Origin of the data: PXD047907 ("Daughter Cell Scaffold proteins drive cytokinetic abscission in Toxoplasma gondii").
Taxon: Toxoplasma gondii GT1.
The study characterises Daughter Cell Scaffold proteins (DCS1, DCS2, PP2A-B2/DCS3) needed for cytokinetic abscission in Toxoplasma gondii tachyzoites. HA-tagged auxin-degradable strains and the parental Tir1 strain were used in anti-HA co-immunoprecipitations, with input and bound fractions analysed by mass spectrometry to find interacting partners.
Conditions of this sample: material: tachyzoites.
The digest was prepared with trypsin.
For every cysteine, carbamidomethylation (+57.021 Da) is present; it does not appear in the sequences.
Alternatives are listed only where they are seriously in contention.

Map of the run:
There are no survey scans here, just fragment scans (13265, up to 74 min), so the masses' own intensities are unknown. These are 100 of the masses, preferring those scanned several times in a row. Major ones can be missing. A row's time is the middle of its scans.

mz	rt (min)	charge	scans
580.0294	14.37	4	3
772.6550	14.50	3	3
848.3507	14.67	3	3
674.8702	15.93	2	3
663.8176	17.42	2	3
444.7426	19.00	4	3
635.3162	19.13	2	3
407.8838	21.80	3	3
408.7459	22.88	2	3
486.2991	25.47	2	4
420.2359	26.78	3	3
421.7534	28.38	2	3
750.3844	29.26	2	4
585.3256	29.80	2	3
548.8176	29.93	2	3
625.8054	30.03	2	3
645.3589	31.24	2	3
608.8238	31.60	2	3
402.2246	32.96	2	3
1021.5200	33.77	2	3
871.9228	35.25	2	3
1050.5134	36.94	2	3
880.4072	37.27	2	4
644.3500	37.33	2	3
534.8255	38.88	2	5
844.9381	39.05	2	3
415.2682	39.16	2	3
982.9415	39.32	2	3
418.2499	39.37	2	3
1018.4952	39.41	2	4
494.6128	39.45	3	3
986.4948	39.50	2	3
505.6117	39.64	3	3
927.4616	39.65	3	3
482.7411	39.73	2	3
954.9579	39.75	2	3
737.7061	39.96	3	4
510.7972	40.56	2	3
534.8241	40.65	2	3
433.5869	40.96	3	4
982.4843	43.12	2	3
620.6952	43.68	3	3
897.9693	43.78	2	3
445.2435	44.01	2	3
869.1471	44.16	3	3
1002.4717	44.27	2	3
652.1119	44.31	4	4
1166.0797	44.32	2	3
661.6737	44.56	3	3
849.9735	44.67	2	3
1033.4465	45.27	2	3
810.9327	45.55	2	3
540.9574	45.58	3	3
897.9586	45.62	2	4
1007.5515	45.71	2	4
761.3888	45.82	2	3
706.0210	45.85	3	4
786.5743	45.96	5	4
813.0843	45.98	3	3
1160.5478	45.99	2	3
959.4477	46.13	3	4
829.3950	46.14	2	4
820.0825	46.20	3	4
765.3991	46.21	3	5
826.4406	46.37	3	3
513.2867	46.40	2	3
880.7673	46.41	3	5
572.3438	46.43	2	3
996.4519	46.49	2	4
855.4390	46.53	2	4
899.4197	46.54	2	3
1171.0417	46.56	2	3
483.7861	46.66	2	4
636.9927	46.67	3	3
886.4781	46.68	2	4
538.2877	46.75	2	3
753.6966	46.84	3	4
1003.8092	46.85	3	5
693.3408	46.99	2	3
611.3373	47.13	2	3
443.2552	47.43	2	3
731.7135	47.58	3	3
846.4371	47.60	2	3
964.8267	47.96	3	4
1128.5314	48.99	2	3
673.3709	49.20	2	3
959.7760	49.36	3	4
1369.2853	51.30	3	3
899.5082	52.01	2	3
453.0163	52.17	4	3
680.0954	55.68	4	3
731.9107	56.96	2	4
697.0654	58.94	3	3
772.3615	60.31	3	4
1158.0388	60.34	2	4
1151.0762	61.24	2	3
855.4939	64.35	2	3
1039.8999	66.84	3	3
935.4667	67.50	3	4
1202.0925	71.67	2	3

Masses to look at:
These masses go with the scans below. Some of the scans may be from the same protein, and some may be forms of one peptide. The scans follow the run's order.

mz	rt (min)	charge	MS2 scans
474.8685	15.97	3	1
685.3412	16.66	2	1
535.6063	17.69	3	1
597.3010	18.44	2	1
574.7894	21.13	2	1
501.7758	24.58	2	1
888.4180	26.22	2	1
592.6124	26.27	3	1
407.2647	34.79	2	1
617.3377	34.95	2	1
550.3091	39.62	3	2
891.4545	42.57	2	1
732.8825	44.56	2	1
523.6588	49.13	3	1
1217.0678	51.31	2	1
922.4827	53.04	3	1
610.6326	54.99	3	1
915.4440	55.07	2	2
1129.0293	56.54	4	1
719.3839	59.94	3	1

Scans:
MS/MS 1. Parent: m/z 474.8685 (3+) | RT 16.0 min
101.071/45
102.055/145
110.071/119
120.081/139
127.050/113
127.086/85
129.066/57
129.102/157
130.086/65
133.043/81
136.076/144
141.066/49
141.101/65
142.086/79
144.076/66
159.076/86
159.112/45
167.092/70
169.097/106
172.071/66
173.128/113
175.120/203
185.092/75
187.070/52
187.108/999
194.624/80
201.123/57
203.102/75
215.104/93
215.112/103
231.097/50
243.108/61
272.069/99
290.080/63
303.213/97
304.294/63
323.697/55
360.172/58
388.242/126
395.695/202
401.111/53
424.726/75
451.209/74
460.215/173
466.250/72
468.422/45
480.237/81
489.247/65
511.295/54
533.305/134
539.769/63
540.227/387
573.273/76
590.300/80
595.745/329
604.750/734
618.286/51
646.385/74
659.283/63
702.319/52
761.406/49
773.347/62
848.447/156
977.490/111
Ion assignments: 175.120 = y1 +R, 388.242 = y3 +GR, 194.624 = y3++, 590.300 = y5 +SD, 360.172 = y6++ +E, 395.695 = y7++ +A, 460.215 = y8++ +E, 540.227 = y9++ +C, 604.750 = y10++ +E, 215.104 = b2 +DV, 573.273 = y5-NH3, 702.319 = y6-NH3, 773.347 = y7-NH3, 451.209 = y8-H2O++, 595.745 = y10-H2O++, 187.108 = a2, 272.069 = EC-H2O internal, 290.080 = EC internal, 102.055 = immonium E, 133.043 = immonium C(cam)
ID: DVECEAESDGRR
Chance of being right: 0.99
Runners-up: nothing close
Source protein: Methyltransferase domain-containing protein (TGGT1_213740, S7UPB0)

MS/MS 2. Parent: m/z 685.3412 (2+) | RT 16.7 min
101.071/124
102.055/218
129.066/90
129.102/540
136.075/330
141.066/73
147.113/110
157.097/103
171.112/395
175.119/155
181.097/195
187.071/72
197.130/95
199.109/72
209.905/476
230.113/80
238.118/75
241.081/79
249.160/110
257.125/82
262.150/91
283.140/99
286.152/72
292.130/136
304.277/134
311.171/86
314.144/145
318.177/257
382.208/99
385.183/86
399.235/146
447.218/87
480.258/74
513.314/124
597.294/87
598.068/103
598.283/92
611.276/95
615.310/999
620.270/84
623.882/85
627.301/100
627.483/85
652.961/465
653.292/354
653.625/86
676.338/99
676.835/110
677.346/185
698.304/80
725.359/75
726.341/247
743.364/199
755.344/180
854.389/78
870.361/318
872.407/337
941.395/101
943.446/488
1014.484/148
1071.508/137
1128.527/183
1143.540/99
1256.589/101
Ion assignments: 147.113 = y1 +K, 318.177 = y3 +GN, 447.218 = y4 +E, 615.310 = y6 +PA, 743.364 = y7 +Q, 872.407 = y8 +E, 943.446 = y9 +A, 1014.484 = y10 +A, 1071.508 = y11 +G, 1128.527 = y12 +G, 1256.589 = y14 +GA, 171.112 = b2 +LG, 627.301 = b8, 129.102 = y1-H2O, 597.294 = y6-H2O, 598.283 = y6-NH3, 725.359 = y7-H2O, 726.341 = y7-NH3, 854.389 = y8-H2O, 480.258 = b7-H2O, 676.338 = p-H2O++, 129.066 = GA internal, 187.071 = EG internal, 257.125 = AGGA internal, 101.071 = immonium Q, 102.055 = immonium E, 676.835 = p-H2O++ M+1
ID: LGAGGAAEQPAEGNK
Chance of being right: 0.99
Runners-up: nothing close
Source protein: Uncharacterized protein (TGGT1_289520, S7VXP1)

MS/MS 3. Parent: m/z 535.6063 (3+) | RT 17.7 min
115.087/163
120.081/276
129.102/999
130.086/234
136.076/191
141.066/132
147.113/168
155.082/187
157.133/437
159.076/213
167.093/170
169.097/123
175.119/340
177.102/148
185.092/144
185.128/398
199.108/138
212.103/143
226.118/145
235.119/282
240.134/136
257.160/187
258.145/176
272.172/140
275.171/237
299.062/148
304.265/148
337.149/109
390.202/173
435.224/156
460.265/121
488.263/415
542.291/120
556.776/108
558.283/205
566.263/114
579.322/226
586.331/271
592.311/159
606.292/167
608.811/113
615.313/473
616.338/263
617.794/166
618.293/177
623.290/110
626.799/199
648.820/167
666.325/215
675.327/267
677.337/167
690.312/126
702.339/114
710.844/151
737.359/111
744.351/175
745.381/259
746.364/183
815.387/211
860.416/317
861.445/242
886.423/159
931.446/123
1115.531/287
Ion assignments: 147.113 = y1 +K, 275.171 = y2 +Q, 390.202 = y3 +D, 558.283 = y5 +PA, 615.313 = y6 +G, 744.351 = y7 +E, 815.387 = y8 +A, 886.423 = y9 +A, 1115.531 = y11 +TQ, 626.799 = y12++ +H, 675.327 = y13++ +P, 710.844 = y14++ +A, 746.364 = y15++ +A, 185.128 = b2 +LA, 129.102 = y1-H2O, 130.086 = y1-NH3, 257.160 = y2-H2O, 258.145 = y2-NH3, 617.794 = y12-H2O++, 666.325 = y13-H2O++, 737.359 = y15-H2O++, 157.133 = a2, 226.118 = GPA internal, 240.134 = AAP internal, 618.293 = y12-H2O++ M+1
ID: LAAPHTQAAEGPADQK
Chance of being right: 0.99
Runners-up: nothing close
Source protein: DUF1764 domain-containing protein (TGGT1_306195, S7VWM6)

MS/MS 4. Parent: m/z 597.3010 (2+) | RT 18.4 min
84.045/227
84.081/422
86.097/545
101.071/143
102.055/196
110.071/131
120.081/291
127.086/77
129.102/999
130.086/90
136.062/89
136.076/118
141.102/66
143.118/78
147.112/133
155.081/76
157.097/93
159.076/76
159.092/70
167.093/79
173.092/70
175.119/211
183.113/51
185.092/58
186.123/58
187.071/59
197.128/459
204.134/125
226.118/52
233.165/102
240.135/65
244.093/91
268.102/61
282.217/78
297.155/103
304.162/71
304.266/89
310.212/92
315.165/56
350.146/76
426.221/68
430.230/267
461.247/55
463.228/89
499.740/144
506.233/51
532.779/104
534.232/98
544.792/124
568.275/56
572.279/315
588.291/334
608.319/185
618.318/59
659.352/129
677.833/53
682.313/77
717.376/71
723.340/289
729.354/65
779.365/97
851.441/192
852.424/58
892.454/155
Ion assignments: 175.119 = y1 +R, 461.247 = y4 +ASQ, 608.319 = y5 +F, 723.340 = y6 +D, 851.441 = y7 +K, 426.221 = y7++, 532.779 = y10++ +GGV, 187.071 = b2 +EG, 244.093 = b3 +G, 568.275 = b6-H2O, 102.055 = a1, 159.076 = a2, 588.291 = p-H2O++, 84.045 = immonium E-H2O, 84.081 = immonium K-NH3, 101.071 = immonium Q, 120.081 = immonium F
ID: EGGVKDFASQR
Chance of being right: 0.98
Runners-up: nothing close
Source protein: Coatomer subunit zeta (TGGT1_280550, S7W2M6)

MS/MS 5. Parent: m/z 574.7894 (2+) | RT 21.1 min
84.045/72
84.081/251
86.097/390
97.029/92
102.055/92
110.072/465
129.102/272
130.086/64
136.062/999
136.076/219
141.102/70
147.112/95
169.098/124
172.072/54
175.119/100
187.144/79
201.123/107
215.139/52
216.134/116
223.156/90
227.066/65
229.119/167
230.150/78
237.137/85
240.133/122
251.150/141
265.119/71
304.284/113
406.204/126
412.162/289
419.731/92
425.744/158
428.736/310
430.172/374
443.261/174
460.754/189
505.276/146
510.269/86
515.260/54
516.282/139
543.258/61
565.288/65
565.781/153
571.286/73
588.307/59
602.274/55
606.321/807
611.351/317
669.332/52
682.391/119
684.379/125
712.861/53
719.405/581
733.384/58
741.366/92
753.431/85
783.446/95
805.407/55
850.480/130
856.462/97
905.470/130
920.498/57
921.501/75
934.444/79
Ion assignments: 175.119 = y1 +R, 406.204 = y4 +SSG, 505.276 = y5 +V, 606.321 = y6 +T, 719.405 = y7 +L, 856.462 = y8 +H, 428.736 = y8++, 510.269 = y9++ +Y, 430.172 = b3 +EYH, 543.258 = b4 +L, 588.307 = y6-H2O, 419.731 = y8-H2O++, 412.162 = b3-H2O, 102.055 = a1, 265.119 = a2, 515.260 = a4, 565.781 = p-H2O++, 187.144 = LT-CO internal, 201.123 = TV internal, 215.139 = LT internal, 223.156 = HL-CO internal, 251.150 = HL internal, 84.045 = immonium E-H2O, 86.097 = immonium L/I, 110.072 = immonium H, 136.076 = immonium Y
ID: EYHLTVSSGR
Chance of being right: 0.99
Runners-up: nothing close
Source protein: Nucleosome assembly protein (Nap) protein (TGGT1_244110, S7UG11)
Likely also present: VEAPAAPAPGAAK (2+), giving 147.112 = y1, 229.119 = b2, 443.261 = y5, 611.351 = y7, 682.391 = y8, 753.431 = y9, 850.480 = y10

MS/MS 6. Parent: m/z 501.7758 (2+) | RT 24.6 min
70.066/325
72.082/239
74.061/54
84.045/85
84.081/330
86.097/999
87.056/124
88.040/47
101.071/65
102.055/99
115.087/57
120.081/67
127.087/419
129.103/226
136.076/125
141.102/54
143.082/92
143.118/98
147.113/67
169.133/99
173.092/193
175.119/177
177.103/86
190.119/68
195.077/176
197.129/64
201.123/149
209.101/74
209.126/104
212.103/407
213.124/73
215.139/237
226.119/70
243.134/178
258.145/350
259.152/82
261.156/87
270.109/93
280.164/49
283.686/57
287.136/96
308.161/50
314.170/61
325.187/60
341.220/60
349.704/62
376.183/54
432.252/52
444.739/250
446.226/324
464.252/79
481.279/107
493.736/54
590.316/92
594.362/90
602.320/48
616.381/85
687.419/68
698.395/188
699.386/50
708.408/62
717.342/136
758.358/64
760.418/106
Ion assignments: 147.113 = y1 +K, 261.156 = y2 +N, 376.183 = y3 +D, 590.316 = y5 +TI, 760.418 = y7 +AV, 243.134 = b2 +LE, 314.170 = b3 +A, 129.103 = y1-H2O, 215.139 = a2, 72.082 = immonium V, 74.061 = immonium T, 84.045 = immonium E-H2O, 84.081 = immonium K-NH3, 86.097 = immonium L/I, 87.056 = immonium N, 88.040 = immonium D, 102.055 = immonium E
ID: LEAVTIDNK
Chance of being right: 0.99
Runners-up: nothing close
Source protein: Nucleosome assembly protein (Nap) protein (TGGT1_244110, S7UG11)

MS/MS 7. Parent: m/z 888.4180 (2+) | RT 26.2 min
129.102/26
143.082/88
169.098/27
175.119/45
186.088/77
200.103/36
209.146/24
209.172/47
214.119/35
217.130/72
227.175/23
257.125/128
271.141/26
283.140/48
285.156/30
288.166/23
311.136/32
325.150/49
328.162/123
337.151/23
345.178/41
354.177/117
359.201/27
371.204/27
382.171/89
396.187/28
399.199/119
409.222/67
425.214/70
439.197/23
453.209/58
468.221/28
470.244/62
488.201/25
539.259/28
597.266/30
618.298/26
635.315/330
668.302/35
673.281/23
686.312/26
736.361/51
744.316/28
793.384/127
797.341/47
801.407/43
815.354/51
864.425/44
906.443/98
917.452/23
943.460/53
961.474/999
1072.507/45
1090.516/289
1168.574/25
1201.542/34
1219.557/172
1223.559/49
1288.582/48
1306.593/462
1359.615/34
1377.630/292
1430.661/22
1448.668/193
Ion assignments: 175.119 = y1 +R, 409.222 = y3 +SF, 635.315 = y5 +PE, 736.361 = y6 +T, 793.384 = y7 +G, 864.425 = y8 +A, 961.474 = y9 +P, 1090.516 = y10 +E, 1219.557 = y11 +E, 1306.593 = y12 +S, 1377.630 = y13 +A, 1448.668 = y14 +A, 143.082 = b2 +AA, 200.103 = b3 +G, 328.162 = b4 +Q, 399.199 = b5 +A, 686.312 = b8 +ASE, 815.354 = b9 +E, 943.460 = y9-H2O, 1072.507 = y10-H2O, 1201.542 = y11-H2O, 1288.582 = y12-H2O, 1359.615 = y13-H2O, 1430.661 = y14-H2O, 311.136 = b4-NH3, 382.171 = b5-NH3, 453.209 = b6-NH3, 539.259 = b7-H2O, 668.302 = b8-H2O, 797.341 = b9-H2O, 371.204 = a5, 169.098 = PA internal, 186.088 = GQ internal, 257.125 = AGQ internal, 271.141 = QAA internal
ID: AAGQAASEEPAGTPESFR
Chance of being right: 0.99
Runners-up: nothing close
Source protein: Nucleosome assembly protein (Nap) protein (TGGT1_244110, S7UG11)

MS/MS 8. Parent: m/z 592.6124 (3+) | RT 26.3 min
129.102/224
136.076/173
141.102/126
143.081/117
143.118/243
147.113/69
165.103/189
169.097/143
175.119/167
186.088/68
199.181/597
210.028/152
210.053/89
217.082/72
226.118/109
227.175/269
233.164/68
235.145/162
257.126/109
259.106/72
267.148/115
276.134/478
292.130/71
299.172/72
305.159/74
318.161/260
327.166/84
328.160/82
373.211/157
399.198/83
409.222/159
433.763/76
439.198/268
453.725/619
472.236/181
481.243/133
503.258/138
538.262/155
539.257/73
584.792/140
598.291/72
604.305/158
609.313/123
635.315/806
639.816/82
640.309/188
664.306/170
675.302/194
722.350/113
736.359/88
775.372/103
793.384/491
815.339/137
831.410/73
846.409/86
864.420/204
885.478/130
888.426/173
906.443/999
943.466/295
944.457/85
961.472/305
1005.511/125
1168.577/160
The same neutral mass as scan 7, in a different charge state and at about the same time. Shared peaks include that scan's b5, y1, y3, y5, y6, y7, y8 and y9.
Ion assignments: 175.119 = y1 +R, 409.222 = y3 +SF, 538.262 = y4 +E, 635.315 = y5 +P, 318.161 = y5++, 736.359 = y6 +T, 793.384 = y7 +G, 864.420 = y8 +A, 961.472 = y9 +P, 481.243 = y9++, 143.081 = b2 +AA, 328.160 = b4 +GQ, 399.198 = b5 +A, 305.159 = y2-NH3, 775.372 = y7-H2O, 846.409 = y8-H2O, 943.466 = y9-H2O, 472.236 = y9-H2O++, 539.257 = b7-H2O, 226.118 = PAG internal, 257.126 = AGQ internal, 327.166 = PAGT internal
ID: AAGQAASEEPAGTPESFR
Chance of being right: 0.99
Runners-up: nothing close
Source protein: Nucleosome assembly protein (Nap) protein (TGGT1_244110, S7UG11)

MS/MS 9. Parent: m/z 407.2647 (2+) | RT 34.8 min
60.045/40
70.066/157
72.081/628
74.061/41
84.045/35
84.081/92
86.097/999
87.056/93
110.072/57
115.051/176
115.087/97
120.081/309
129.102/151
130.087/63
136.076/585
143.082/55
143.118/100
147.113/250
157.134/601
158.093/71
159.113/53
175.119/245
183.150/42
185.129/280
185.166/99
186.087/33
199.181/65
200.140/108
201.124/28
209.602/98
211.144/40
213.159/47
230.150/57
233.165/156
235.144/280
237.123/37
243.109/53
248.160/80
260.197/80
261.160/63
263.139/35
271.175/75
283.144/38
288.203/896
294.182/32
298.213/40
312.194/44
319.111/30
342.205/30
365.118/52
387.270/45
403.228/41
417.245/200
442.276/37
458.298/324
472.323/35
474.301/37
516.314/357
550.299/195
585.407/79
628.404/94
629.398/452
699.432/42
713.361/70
Ion assignments: 175.119 = y1 +R, 288.203 = y2 +L, 417.245 = y3 +E, 516.314 = y4 +V, 629.398 = y5 +L, 185.129 = b2 +AL, 298.213 = b3 +L, 158.093 = y1-NH3, 271.175 = y2-NH3, 157.134 = a2, 185.166 = LV-CO internal, 213.159 = LV internal, 342.205 = LVE internal, 72.081 = immonium V, 84.045 = immonium E-H2O, 86.097 = immonium L/I
ID: ALLVELR
Chance of being right: 0.80
Runners-up: nothing close
Source protein: Calmodulin (TGGT1_246930, A0A125YXA3), if the peptide is right

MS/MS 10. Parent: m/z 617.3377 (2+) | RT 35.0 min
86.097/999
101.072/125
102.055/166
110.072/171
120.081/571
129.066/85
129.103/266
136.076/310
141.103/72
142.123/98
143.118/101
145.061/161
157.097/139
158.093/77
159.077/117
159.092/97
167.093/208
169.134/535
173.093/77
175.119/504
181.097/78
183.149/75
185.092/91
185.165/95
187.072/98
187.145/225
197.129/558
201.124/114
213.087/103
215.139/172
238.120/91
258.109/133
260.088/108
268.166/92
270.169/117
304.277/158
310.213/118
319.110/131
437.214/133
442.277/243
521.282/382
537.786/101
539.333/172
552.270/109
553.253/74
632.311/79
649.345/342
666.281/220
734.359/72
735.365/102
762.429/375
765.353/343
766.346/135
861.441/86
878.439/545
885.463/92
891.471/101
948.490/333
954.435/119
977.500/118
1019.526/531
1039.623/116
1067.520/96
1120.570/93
Ion assignments: 175.119 = y1 +R, 521.282 = y5, 649.345 = y6 +Q, 762.429 = y7 +L, 891.471 = y8 +E, 948.490 = y9 +G, 1019.526 = y10 +A, 1120.570 = y11 +T, 215.139 = b2 +LT, 158.093 = y1-NH3, 632.311 = y6-NH3, 552.270 = y11-NH3++, 197.129 = b2-H2O, 268.166 = b3-H2O, 187.145 = a2, 129.066 = AG internal, 173.093 = TA internal, 187.072 = GE internal, 258.109 = AGE internal, 86.097 = immonium L/I, 101.072 = immonium Q, 102.055 = immonium E, 120.081 = immonium F
ID: LTAGELQGFAAR
Chance of being right: 0.99
Runners-up: nothing close
Source protein: Calmodulin (TGGT1_246930, A0A125YXA3)
Likely also present: GTPVLVNDFDR (2+), giving 159.077 = b2, 437.214 = y3, 666.281 = y5, 765.353 = y6, 878.439 = y7, 977.500 = y8

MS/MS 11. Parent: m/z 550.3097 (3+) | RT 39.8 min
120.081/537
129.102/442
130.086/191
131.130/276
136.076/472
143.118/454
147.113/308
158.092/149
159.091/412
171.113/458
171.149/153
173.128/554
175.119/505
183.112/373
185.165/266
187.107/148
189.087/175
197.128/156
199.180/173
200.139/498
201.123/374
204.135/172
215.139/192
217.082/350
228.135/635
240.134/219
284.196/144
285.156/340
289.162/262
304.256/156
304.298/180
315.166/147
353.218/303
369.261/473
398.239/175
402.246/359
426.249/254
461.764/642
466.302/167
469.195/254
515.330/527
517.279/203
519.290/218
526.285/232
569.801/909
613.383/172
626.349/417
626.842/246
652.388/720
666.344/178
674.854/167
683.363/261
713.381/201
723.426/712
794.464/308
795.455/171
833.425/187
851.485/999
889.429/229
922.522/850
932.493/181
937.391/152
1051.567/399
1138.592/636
Ion assignments: 175.119 = y1 +R, 289.162 = y2 +N, 402.246 = y3 +L, 515.330 = y4 +L, 652.388 = y5 +H, 723.426 = y6 +A, 794.464 = y7 +A, 851.485 = y8 +G, 426.249 = y8++, 922.522 = y9 +A, 461.764 = y9++, 1051.567 = y10 +E, 526.285 = y10++, 1138.592 = y11 +S, 569.801 = y11++, 626.349 = y12++ +L, 683.363 = y13++ +N, 171.113 = b2 +LG, 284.196 = b3 +L, 398.239 = b4 +N, 158.092 = y1-NH3, 517.279 = y10-H2O++, 674.854 = y13-NH3++, 143.118 = a2, 173.128 = LS-CO internal, 183.112 = LS-H2O internal, 189.087 = SE-CO internal, 200.139 = LN-CO internal, 201.123 = LS internal, 217.082 = SE internal, 228.135 = LN internal, 285.156 = GLN internal, 315.166 = NLS internal
ID: LGLNLSEAGAAHLLNR
Chance of being right: 0.99
Runners-up: nothing close
Source protein: Calmodulin (TGGT1_246930, A0A125YXA3)

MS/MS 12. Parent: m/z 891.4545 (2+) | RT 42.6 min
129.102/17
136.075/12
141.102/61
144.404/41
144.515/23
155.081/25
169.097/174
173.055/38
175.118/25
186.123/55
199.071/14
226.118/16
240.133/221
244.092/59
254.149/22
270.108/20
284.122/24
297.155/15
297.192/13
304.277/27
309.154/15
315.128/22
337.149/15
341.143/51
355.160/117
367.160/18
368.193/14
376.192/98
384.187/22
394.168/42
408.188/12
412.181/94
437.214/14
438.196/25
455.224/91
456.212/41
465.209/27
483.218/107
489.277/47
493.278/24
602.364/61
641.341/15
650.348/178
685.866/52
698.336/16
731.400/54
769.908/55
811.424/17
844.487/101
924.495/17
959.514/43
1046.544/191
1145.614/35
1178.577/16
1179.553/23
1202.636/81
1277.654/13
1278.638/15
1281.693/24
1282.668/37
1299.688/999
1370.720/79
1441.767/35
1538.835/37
Ion assignments: 175.118 = y1 +R, 376.192 = y3 +SN, 489.277 = y4 +I, 602.364 = y5 +L, 731.400 = y6 +E, 844.487 = y7 +I, 959.514 = y8 +D, 1046.544 = y9 +S, 1145.614 = y10 +V, 1202.636 = y11 +G, 1299.688 = y12 +P, 650.348 = y12++, 1370.720 = y13 +A, 685.866 = y13++, 1441.767 = y14 +A, 769.908 = y15++ +P, 173.055 = b2 +DG, 244.092 = b3 +A, 341.143 = b4 +P, 412.181 = b5 +A, 483.218 = b6 +A, 1282.668 = y12-NH3, 641.341 = y12-H2O++, 394.168 = b5-H2O, 465.209 = b6-H2O, 384.187 = a5, 455.224 = a6, 141.102 = AP-CO internal, 155.081 = PG internal, 169.097 = AP internal, 226.118 = GAP internal, 240.133 = APA internal, 254.149 = PGV internal, 297.155 = GAPA internal, 493.278 = PAAPGV internal
ID: DGAPAAPGVSDIELISNR
Chance of being right: 0.99
Runners-up: nothing close
Source protein: Nucleosome assembly protein (Nap) protein (TGGT1_244110, S7UG11)

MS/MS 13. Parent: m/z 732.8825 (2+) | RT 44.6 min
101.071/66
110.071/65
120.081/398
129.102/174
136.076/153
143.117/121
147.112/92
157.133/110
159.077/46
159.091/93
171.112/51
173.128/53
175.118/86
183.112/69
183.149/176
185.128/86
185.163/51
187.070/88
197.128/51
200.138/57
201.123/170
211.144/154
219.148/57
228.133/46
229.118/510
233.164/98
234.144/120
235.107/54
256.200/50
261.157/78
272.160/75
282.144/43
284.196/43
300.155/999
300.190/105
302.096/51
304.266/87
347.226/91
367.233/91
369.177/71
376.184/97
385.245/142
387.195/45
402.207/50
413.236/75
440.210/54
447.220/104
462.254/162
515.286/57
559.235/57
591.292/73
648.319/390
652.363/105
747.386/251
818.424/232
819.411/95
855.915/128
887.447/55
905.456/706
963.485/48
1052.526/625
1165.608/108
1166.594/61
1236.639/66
Ion assignments: 147.112 = y1 +K, 234.144 = y2 +S, 347.226 = y3 +L, 462.254 = y4 +D, 591.292 = y5 +E, 648.319 = y6 +G, 747.386 = y7 +V, 818.424 = y8 +A, 905.456 = y9 +S, 1052.526 = y10 +F, 1165.608 = y11 +L, 1236.639 = y12 +A, 229.118 = b2 +LD, 300.155 = b3 +A, 413.236 = b4 +L, 129.102 = y1-H2O, 887.447 = y9-H2O, 282.144 = b3-H2O, 201.123 = a2, 272.160 = a3, 385.245 = a4, 143.117 = AV-CO internal, 157.133 = AL-CO internal, 159.077 = SA internal, 171.112 = AV internal, 185.128 = AL internal, 187.070 = DA internal, 228.133 = AVG internal, 233.164 = LF-CO internal, 235.107 = FS internal, 261.157 = LF internal, 302.096 = GED internal, 447.220 = DALF internal, 120.081 = immonium F
ID: LDALFSAVGEDLSK
Chance of being right: 0.99
Runners-up: nothing close
Source protein: Methyltransferase domain-containing protein (TGGT1_213740, S7UPB0)

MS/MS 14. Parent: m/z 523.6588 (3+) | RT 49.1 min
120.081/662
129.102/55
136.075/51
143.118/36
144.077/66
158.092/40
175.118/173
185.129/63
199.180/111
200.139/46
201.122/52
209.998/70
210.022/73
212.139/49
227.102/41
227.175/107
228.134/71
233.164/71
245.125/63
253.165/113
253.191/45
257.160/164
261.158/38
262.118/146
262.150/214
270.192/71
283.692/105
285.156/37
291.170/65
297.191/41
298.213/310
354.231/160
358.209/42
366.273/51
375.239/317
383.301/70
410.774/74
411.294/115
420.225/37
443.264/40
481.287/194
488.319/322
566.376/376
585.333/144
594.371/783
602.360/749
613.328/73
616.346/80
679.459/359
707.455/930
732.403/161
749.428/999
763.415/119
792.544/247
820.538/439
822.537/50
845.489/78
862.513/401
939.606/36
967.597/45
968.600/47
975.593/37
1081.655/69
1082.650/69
Ion assignments: 175.118 = y1 +R, 262.150 = y2 +S, 488.319 = y4 +LL, 602.360 = y5 +N, 749.428 = y6 +F, 862.513 = y7 +L, 975.593 = y8 +L, 270.192 = b2 +LR, 481.287 = b5 +PGG, 594.371 = b6 +I, 707.455 = b7 +L, 354.231 = b7++, 820.538 = b8 +L, 410.774 = b8++, 967.597 = b9 +F, 1081.655 = b10 +N, 158.092 = y1-NH3, 245.125 = y2-NH3, 358.209 = y3-NH3, 585.333 = y5-NH3, 732.403 = y6-NH3, 845.489 = y7-NH3, 253.165 = b2-NH3, 566.376 = a6, 679.459 = a7, 792.544 = a8, 939.606 = a9, 199.180 = IL-CO internal, 200.139 = NL-CO internal, 201.122 = LS internal, 227.175 = IL internal, 228.134 = NL internal, 233.164 = LF-CO internal, 261.158 = LF internal, 262.118 = FN internal, 120.081 = immonium F, 968.600 = b9 M+1, 1082.650 = b10 M+1
ID: LRPGGILLFNLLSR
Chance of being right: 0.99
Runners-up: nothing close
Source protein: Methyltransferase domain-containing protein (TGGT1_213740, S7UPB0)

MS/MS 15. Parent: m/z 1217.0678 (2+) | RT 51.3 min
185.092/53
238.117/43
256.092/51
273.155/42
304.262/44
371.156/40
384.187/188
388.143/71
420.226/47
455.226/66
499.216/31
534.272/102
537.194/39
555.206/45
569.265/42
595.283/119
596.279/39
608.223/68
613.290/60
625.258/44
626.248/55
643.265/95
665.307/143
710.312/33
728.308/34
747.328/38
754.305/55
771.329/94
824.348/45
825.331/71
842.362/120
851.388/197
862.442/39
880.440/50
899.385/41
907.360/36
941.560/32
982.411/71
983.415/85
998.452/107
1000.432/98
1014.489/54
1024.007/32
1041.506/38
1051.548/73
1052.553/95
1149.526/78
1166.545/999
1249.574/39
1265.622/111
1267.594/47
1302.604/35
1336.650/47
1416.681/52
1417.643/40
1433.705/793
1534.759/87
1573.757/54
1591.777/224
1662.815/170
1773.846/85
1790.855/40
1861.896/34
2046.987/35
Ion assignments: 420.226 = y3 +CLK, 534.272 = y4 +N, 665.307 = y5 +M, 851.388 = y6 +W, 998.452 = y7 +F, 1166.545 = y9 +PA, 1265.622 = y10 +V, 1336.650 = y11 +A, 1433.705 = y12 +P, 1534.759 = y13 +T, 1591.777 = y14 +G, 1662.815 = y15 +A, 1790.855 = y16 +Q, 1861.896 = y17 +A, 388.143 = b4, 643.265 = b7 +PSA, 771.329 = b8 +Q, 842.362 = b9 +A, 899.385 = b10 +G, 1000.432 = b11 +T, 1267.594 = b14 +PAV, 1149.526 = y9-NH3, 1416.681 = y12-NH3, 1573.757 = y14-H2O, 1773.846 = y16-NH3, 1014.489 = y19-H2O++, 256.092 = b3-H2O, 555.206 = b6-NH3, 625.258 = b7-H2O, 626.248 = b7-NH3, 754.305 = b8-NH3, 824.348 = b9-H2O, 825.331 = b9-NH3, 982.411 = b11-H2O, 983.415 = b11-NH3, 1249.574 = b14-H2O, 1417.643 = b16-H2O, 185.092 = PS internal, 384.187 = PSAQ internal, 455.226 = PSAQA internal, 747.328 = PAFWMN internal
ID: DSANPSAQAGTPAVPAFWMNCLK
Chance of being right: 0.99
Runners-up: nothing close
Source protein: Nucleosome assembly protein (Nap) protein (TGGT1_244110, S7UG11)

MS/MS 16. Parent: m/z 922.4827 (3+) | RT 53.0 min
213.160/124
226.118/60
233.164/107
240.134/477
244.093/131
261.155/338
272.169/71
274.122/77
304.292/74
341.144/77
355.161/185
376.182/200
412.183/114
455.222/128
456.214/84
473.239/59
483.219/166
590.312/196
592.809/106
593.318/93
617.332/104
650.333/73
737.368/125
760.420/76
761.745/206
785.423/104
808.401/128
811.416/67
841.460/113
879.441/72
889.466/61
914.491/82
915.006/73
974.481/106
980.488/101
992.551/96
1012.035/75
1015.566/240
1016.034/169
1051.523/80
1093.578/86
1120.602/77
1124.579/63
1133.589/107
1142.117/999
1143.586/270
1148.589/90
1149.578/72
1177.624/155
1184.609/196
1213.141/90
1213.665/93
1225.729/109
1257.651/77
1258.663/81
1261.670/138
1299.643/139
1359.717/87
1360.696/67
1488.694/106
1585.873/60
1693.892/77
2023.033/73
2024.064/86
Compared with scan 12, the neutral mass is about 983.53 Da heavier. Recurring here: that scan's b3, b4, b5 and b6. Moved by the same mass, divided by the ion's charge: that scan's y3 to 1359.717 (y12 here), y5 to 1585.873 (y14 here), y12++ to 1142.117 (y21++ here), y13++ to 1177.624 (y22++ here), y15++ to 1261.670 (y24++ here).
Ion assignments: 261.155 = y2 +NK, 376.182 = y3 +D, 590.312 = y5 +TI, 760.420 = y7 +AV, 889.466 = y8 +E, 1359.717 = y12, 1585.873 = y14 +LI, 1093.578 = y20++, 1142.117 = y21++ +P, 1177.624 = y22++ +A, 1213.141 = y23++ +A, 1261.670 = y24++ +P, 244.093 = b3 +DGA, 341.144 = b4 +P, 412.183 = b5 +A, 483.219 = b6 +A, 1051.523 = b12, 1133.589 = y21-NH3++, 455.222 = a6, 226.118 = GAP internal, 240.134 = APA internal
ID: DGAPAAPGVSDIELISNRLEAVTIDNK
Chance of being right: 0.99
Runners-up: nothing close
Source protein: Nucleosome assembly protein (Nap) protein (TGGT1_244110, S7UG11)

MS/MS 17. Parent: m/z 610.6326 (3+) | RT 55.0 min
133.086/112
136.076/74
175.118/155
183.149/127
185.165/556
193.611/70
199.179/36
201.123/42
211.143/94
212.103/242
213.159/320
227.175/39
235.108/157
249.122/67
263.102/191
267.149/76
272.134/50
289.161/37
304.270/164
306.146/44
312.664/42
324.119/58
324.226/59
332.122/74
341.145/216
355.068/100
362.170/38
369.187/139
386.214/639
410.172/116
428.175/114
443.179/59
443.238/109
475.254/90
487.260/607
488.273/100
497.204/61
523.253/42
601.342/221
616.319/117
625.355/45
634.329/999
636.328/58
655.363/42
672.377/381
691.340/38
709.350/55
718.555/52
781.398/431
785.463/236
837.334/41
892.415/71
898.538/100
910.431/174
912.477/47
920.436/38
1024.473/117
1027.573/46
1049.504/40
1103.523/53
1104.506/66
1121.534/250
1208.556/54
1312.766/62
Ion assignments: 175.118 = y1 +R, 289.161 = y2 +N, 386.214 = y3 +P, 193.611 = y3++, 487.260 = y4 +T, 634.329 = y5 +F, 781.398 = y6 +F, 910.431 = y7 +E, 1024.473 = y8 +N, 1121.534 = y9 +P, 1208.556 = y10 +S, 213.159 = b2 +LV, 475.254 = b4 +FD, 709.350 = b6 +FS, 272.134 = y2-NH3, 369.187 = y3-NH3, 616.319 = y5-H2O, 1103.523 = y9-H2O, 1104.506 = y9-NH3, 691.340 = b6-H2O, 185.165 = a2, 212.103 = PN internal, 235.108 = FS internal, 249.122 = FT internal, 263.102 = FD internal, 341.145 = PNE internal, 362.170 = VFD internal, 410.172 = FDF internal, 428.175 = SPNE internal, 497.204 = FDFS internal
ID: LVFDFSPNEFFTPNR
Chance of being right: 0.99
Runners-up: nothing close
Source protein: Nucleosome assembly protein (Nap) protein (TGGT1_244110, S7UG11)
Likely also present: TGFPILATEILANNVVR (3+), giving 306.146 = b3, 601.342 = y5, 672.377 = y6, 785.463 = y7, 898.538 = y8

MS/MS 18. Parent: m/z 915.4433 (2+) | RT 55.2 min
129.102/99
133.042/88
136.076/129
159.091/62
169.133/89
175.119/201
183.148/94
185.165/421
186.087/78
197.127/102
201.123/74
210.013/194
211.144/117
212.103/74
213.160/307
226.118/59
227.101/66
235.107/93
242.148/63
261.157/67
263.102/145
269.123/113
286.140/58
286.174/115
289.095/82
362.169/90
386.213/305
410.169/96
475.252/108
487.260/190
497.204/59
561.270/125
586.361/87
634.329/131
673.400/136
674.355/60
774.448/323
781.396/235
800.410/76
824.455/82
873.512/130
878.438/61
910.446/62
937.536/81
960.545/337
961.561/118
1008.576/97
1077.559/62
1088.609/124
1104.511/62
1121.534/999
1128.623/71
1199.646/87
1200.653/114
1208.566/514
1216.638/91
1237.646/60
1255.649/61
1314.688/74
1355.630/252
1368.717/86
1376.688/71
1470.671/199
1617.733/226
The same neutral mass as scan 17, at another charge and at about the same time. The peaks in common include scan 17's y1, y3, y4, y5, y6, y7, y9 and y10.
Ion assignments: 175.119 = y1 +R, 386.213 = y3 +PN, 487.260 = y4 +T, 634.329 = y5 +F, 781.396 = y6 +F, 910.446 = y7 +E, 1121.534 = y9 +PN, 561.270 = y9++, 1208.566 = y10 +S, 1355.630 = y11 +F, 1470.671 = y12 +D, 1617.733 = y13 +F, 213.160 = b2 +LV, 475.252 = b4 +FD, 1104.511 = y9-NH3, 185.165 = a2, 212.103 = PN internal, 235.107 = FS internal, 263.102 = FD internal, 362.169 = VFD internal, 410.169 = FDF internal, 497.204 = FDFS internal
ID: LVFDFSPNEFFTPNR
Chance of being right: 0.99
Runners-up: nothing close
Source protein: Nucleosome assembly protein (Nap) protein (TGGT1_244110, S7UG11)

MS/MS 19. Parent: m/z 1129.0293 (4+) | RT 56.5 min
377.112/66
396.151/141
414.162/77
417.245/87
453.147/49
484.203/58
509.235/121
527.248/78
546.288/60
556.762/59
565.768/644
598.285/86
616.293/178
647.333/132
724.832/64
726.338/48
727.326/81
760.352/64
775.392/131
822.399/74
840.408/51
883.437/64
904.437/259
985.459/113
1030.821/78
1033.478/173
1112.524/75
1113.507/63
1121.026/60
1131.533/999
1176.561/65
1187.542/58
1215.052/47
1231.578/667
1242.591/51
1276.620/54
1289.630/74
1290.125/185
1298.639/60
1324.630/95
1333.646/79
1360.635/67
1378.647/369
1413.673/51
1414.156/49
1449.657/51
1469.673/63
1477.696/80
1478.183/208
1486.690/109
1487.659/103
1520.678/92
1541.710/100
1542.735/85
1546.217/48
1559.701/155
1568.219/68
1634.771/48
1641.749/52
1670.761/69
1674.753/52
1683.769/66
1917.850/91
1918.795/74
Ion assignments: 417.245 = y3 +LER, 546.288 = y4 +E, 647.333 = y5 +T, 775.392 = y6 +Q, 904.437 = y7 +E, 1033.478 = y8 +E, 565.768 = y9++ +P, 1231.578 = y10 +T, 616.293 = y10++, 1378.647 = y11 +F, 1541.710 = y12 +Y, 1670.761 = y13 +E, 1634.771 = b15, 1298.639 = b23++, 1486.690 = b26++ +SCE, 1568.219 = b27++ +Y, 1641.749 = b28++ +F, 1112.524 = y9-H2O, 1113.507 = y9-NH3, 556.762 = y9-H2O++, 1360.635 = y11-H2O, 414.162 = b4-NH3, 527.248 = b5-NH3, 598.285 = b6-NH3, 726.338 = b7-H2O, 727.326 = b7-NH3, 840.408 = b8-NH3, 1333.646 = b12-H2O, 1449.657 = b13-NH3, 724.832 = b13-H2O++, 1520.678 = b14-NH3, 760.352 = b14-H2O++, 1176.561 = b21-NH3++, 1289.630 = b23-H2O++, 1290.125 = b23-NH3++, 1413.673 = b25-NH3++, 1477.696 = b26-H2O++, 1478.183 = b26-NH3++, 1559.701 = b27-NH3++, 1683.769 = b29-NH3++, 377.112 = SCE internal, 396.151 = EEH internal, 453.147 = CEY internal, 484.203 = PEEQ internal, 509.235 = EHLE internal
ID: QNSTLAELVEEHDAPILEHLENISCEYFTPEEQTELER
Chance of being right: 0.90
Runners-up: nothing close
Source protein: Nucleosome assembly protein (Nap) protein (TGGT1_244110, S7UG11)

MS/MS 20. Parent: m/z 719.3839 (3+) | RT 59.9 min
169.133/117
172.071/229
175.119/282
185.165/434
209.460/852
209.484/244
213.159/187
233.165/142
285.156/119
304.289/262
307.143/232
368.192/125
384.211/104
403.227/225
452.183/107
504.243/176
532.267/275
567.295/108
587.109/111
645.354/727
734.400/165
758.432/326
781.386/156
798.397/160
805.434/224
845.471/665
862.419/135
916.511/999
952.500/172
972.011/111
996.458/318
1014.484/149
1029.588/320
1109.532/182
Ion assignments: 175.119 = y1 +R, 403.227 = y3 +VE, 532.267 = y4 +E, 645.354 = y5 +L, 758.432 = y6 +L, 845.471 = y7 +S, 916.511 = y8 +A, 1029.588 = y9 +L, 213.159 = b2 +LV, 798.397 = b9, 1014.484 = b11 +ES, 996.458 = b11-H2O, 1109.532 = b12-H2O, 185.165 = a2
ID: LVGADAAAEESLLASLLEVER
Chance of being right: 0.99
Runners-up: nothing close
Source protein: Uncharacterized protein (TGGT1_289520, S7VXP1)

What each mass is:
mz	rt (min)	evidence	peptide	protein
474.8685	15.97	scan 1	DVECEAESDGRR	Methyltransferase domain-containing protein (S7UPB0)
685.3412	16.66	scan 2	LGAGGAAEQPAEGNK	Uncharacterized protein (S7VXP1)
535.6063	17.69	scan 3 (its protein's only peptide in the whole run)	LAAPHTQAAEGPADQK	DUF1764 domain-containing protein (S7VWM6) (rests on one peptide)
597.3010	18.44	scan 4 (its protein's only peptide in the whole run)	EGGVKDFASQR	Coatomer subunit zeta (S7W2M6) (rests on one peptide)
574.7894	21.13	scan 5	EYHLTVSSGR	Nucleosome assembly protein (Nap) protein (S7UG11)
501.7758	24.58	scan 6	LEAVTIDNK	Nucleosome assembly protein (Nap) protein (S7UG11)
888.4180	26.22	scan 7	AAGQAASEEPAGTPESFR	Nucleosome assembly protein (Nap) protein (S7UG11)
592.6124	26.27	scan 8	AAGQAASEEPAGTPESFR	Nucleosome assembly protein (Nap) protein (S7UG11)
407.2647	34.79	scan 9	ALLVELR (uncertain)	Calmodulin (A0A125YXA3), if the peptide is right
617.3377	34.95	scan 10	LTAGELQGFAAR	Calmodulin (A0A125YXA3)
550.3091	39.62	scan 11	LGLNLSEAGAAHLLNR	Calmodulin (A0A125YXA3)
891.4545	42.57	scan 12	DGAPAAPGVSDIELISNR	Nucleosome assembly protein (Nap) protein (S7UG11)
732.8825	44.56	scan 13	LDALFSAVGEDLSK	Methyltransferase domain-containing protein (S7UPB0)
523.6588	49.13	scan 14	LRPGGILLFNLLSR	Methyltransferase domain-containing protein (S7UPB0)
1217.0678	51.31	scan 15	DSANPSAQAGTPAVPAFWMNCLK	Nucleosome assembly protein (Nap) protein (S7UG11)
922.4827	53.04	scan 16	DGAPAAPGVSDIELISNRLEAVTIDNK	Nucleosome assembly protein (Nap) protein (S7UG11)
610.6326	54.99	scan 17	LVFDFSPNEFFTPNR	Nucleosome assembly protein (Nap) protein (S7UG11)
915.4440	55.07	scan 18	LVFDFSPNEFFTPNR	Nucleosome assembly protein (Nap) protein (S7UG11)
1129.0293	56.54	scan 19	QNSTLAELVEEHDAPILEHLENISCEYFTPEEQTELER	Nucleosome assembly protein (Nap) protein (S7UG11)
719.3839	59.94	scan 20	LVGADAAAEESLLASLLEVER	Uncharacterized protein (S7VXP1)

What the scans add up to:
- Scans 1, 13 and 14: 3 peptides of Methyltransferase domain-containing protein (TGGT1_213740, S7UPB0). These scans cover residues 526-537, 725-738 and 790-803 of its 842 residues.
- Scans 2 and 20: 2 peptides of Uncharacterized protein (TGGT1_289520, S7VXP1). These scans cover residues 1155-1169 and 1702-1722 of its 3307 residues.
- Scans 5, 6, 7, 8, 12, 15, 16, 17, 18 and 19: 8 peptides of Nucleosome assembly protein (Nap) protein (TGGT1_244110, S7UG11). These scans cover residues 381-407, 473-566 and 570-579 of its 738 residues.
- Scans 10 and 11: 2 peptides of Calmodulin (TGGT1_246930, A0A125YXA3). These scans cover residues 127-154 of its 179 residues. Scan 9 may belong here too.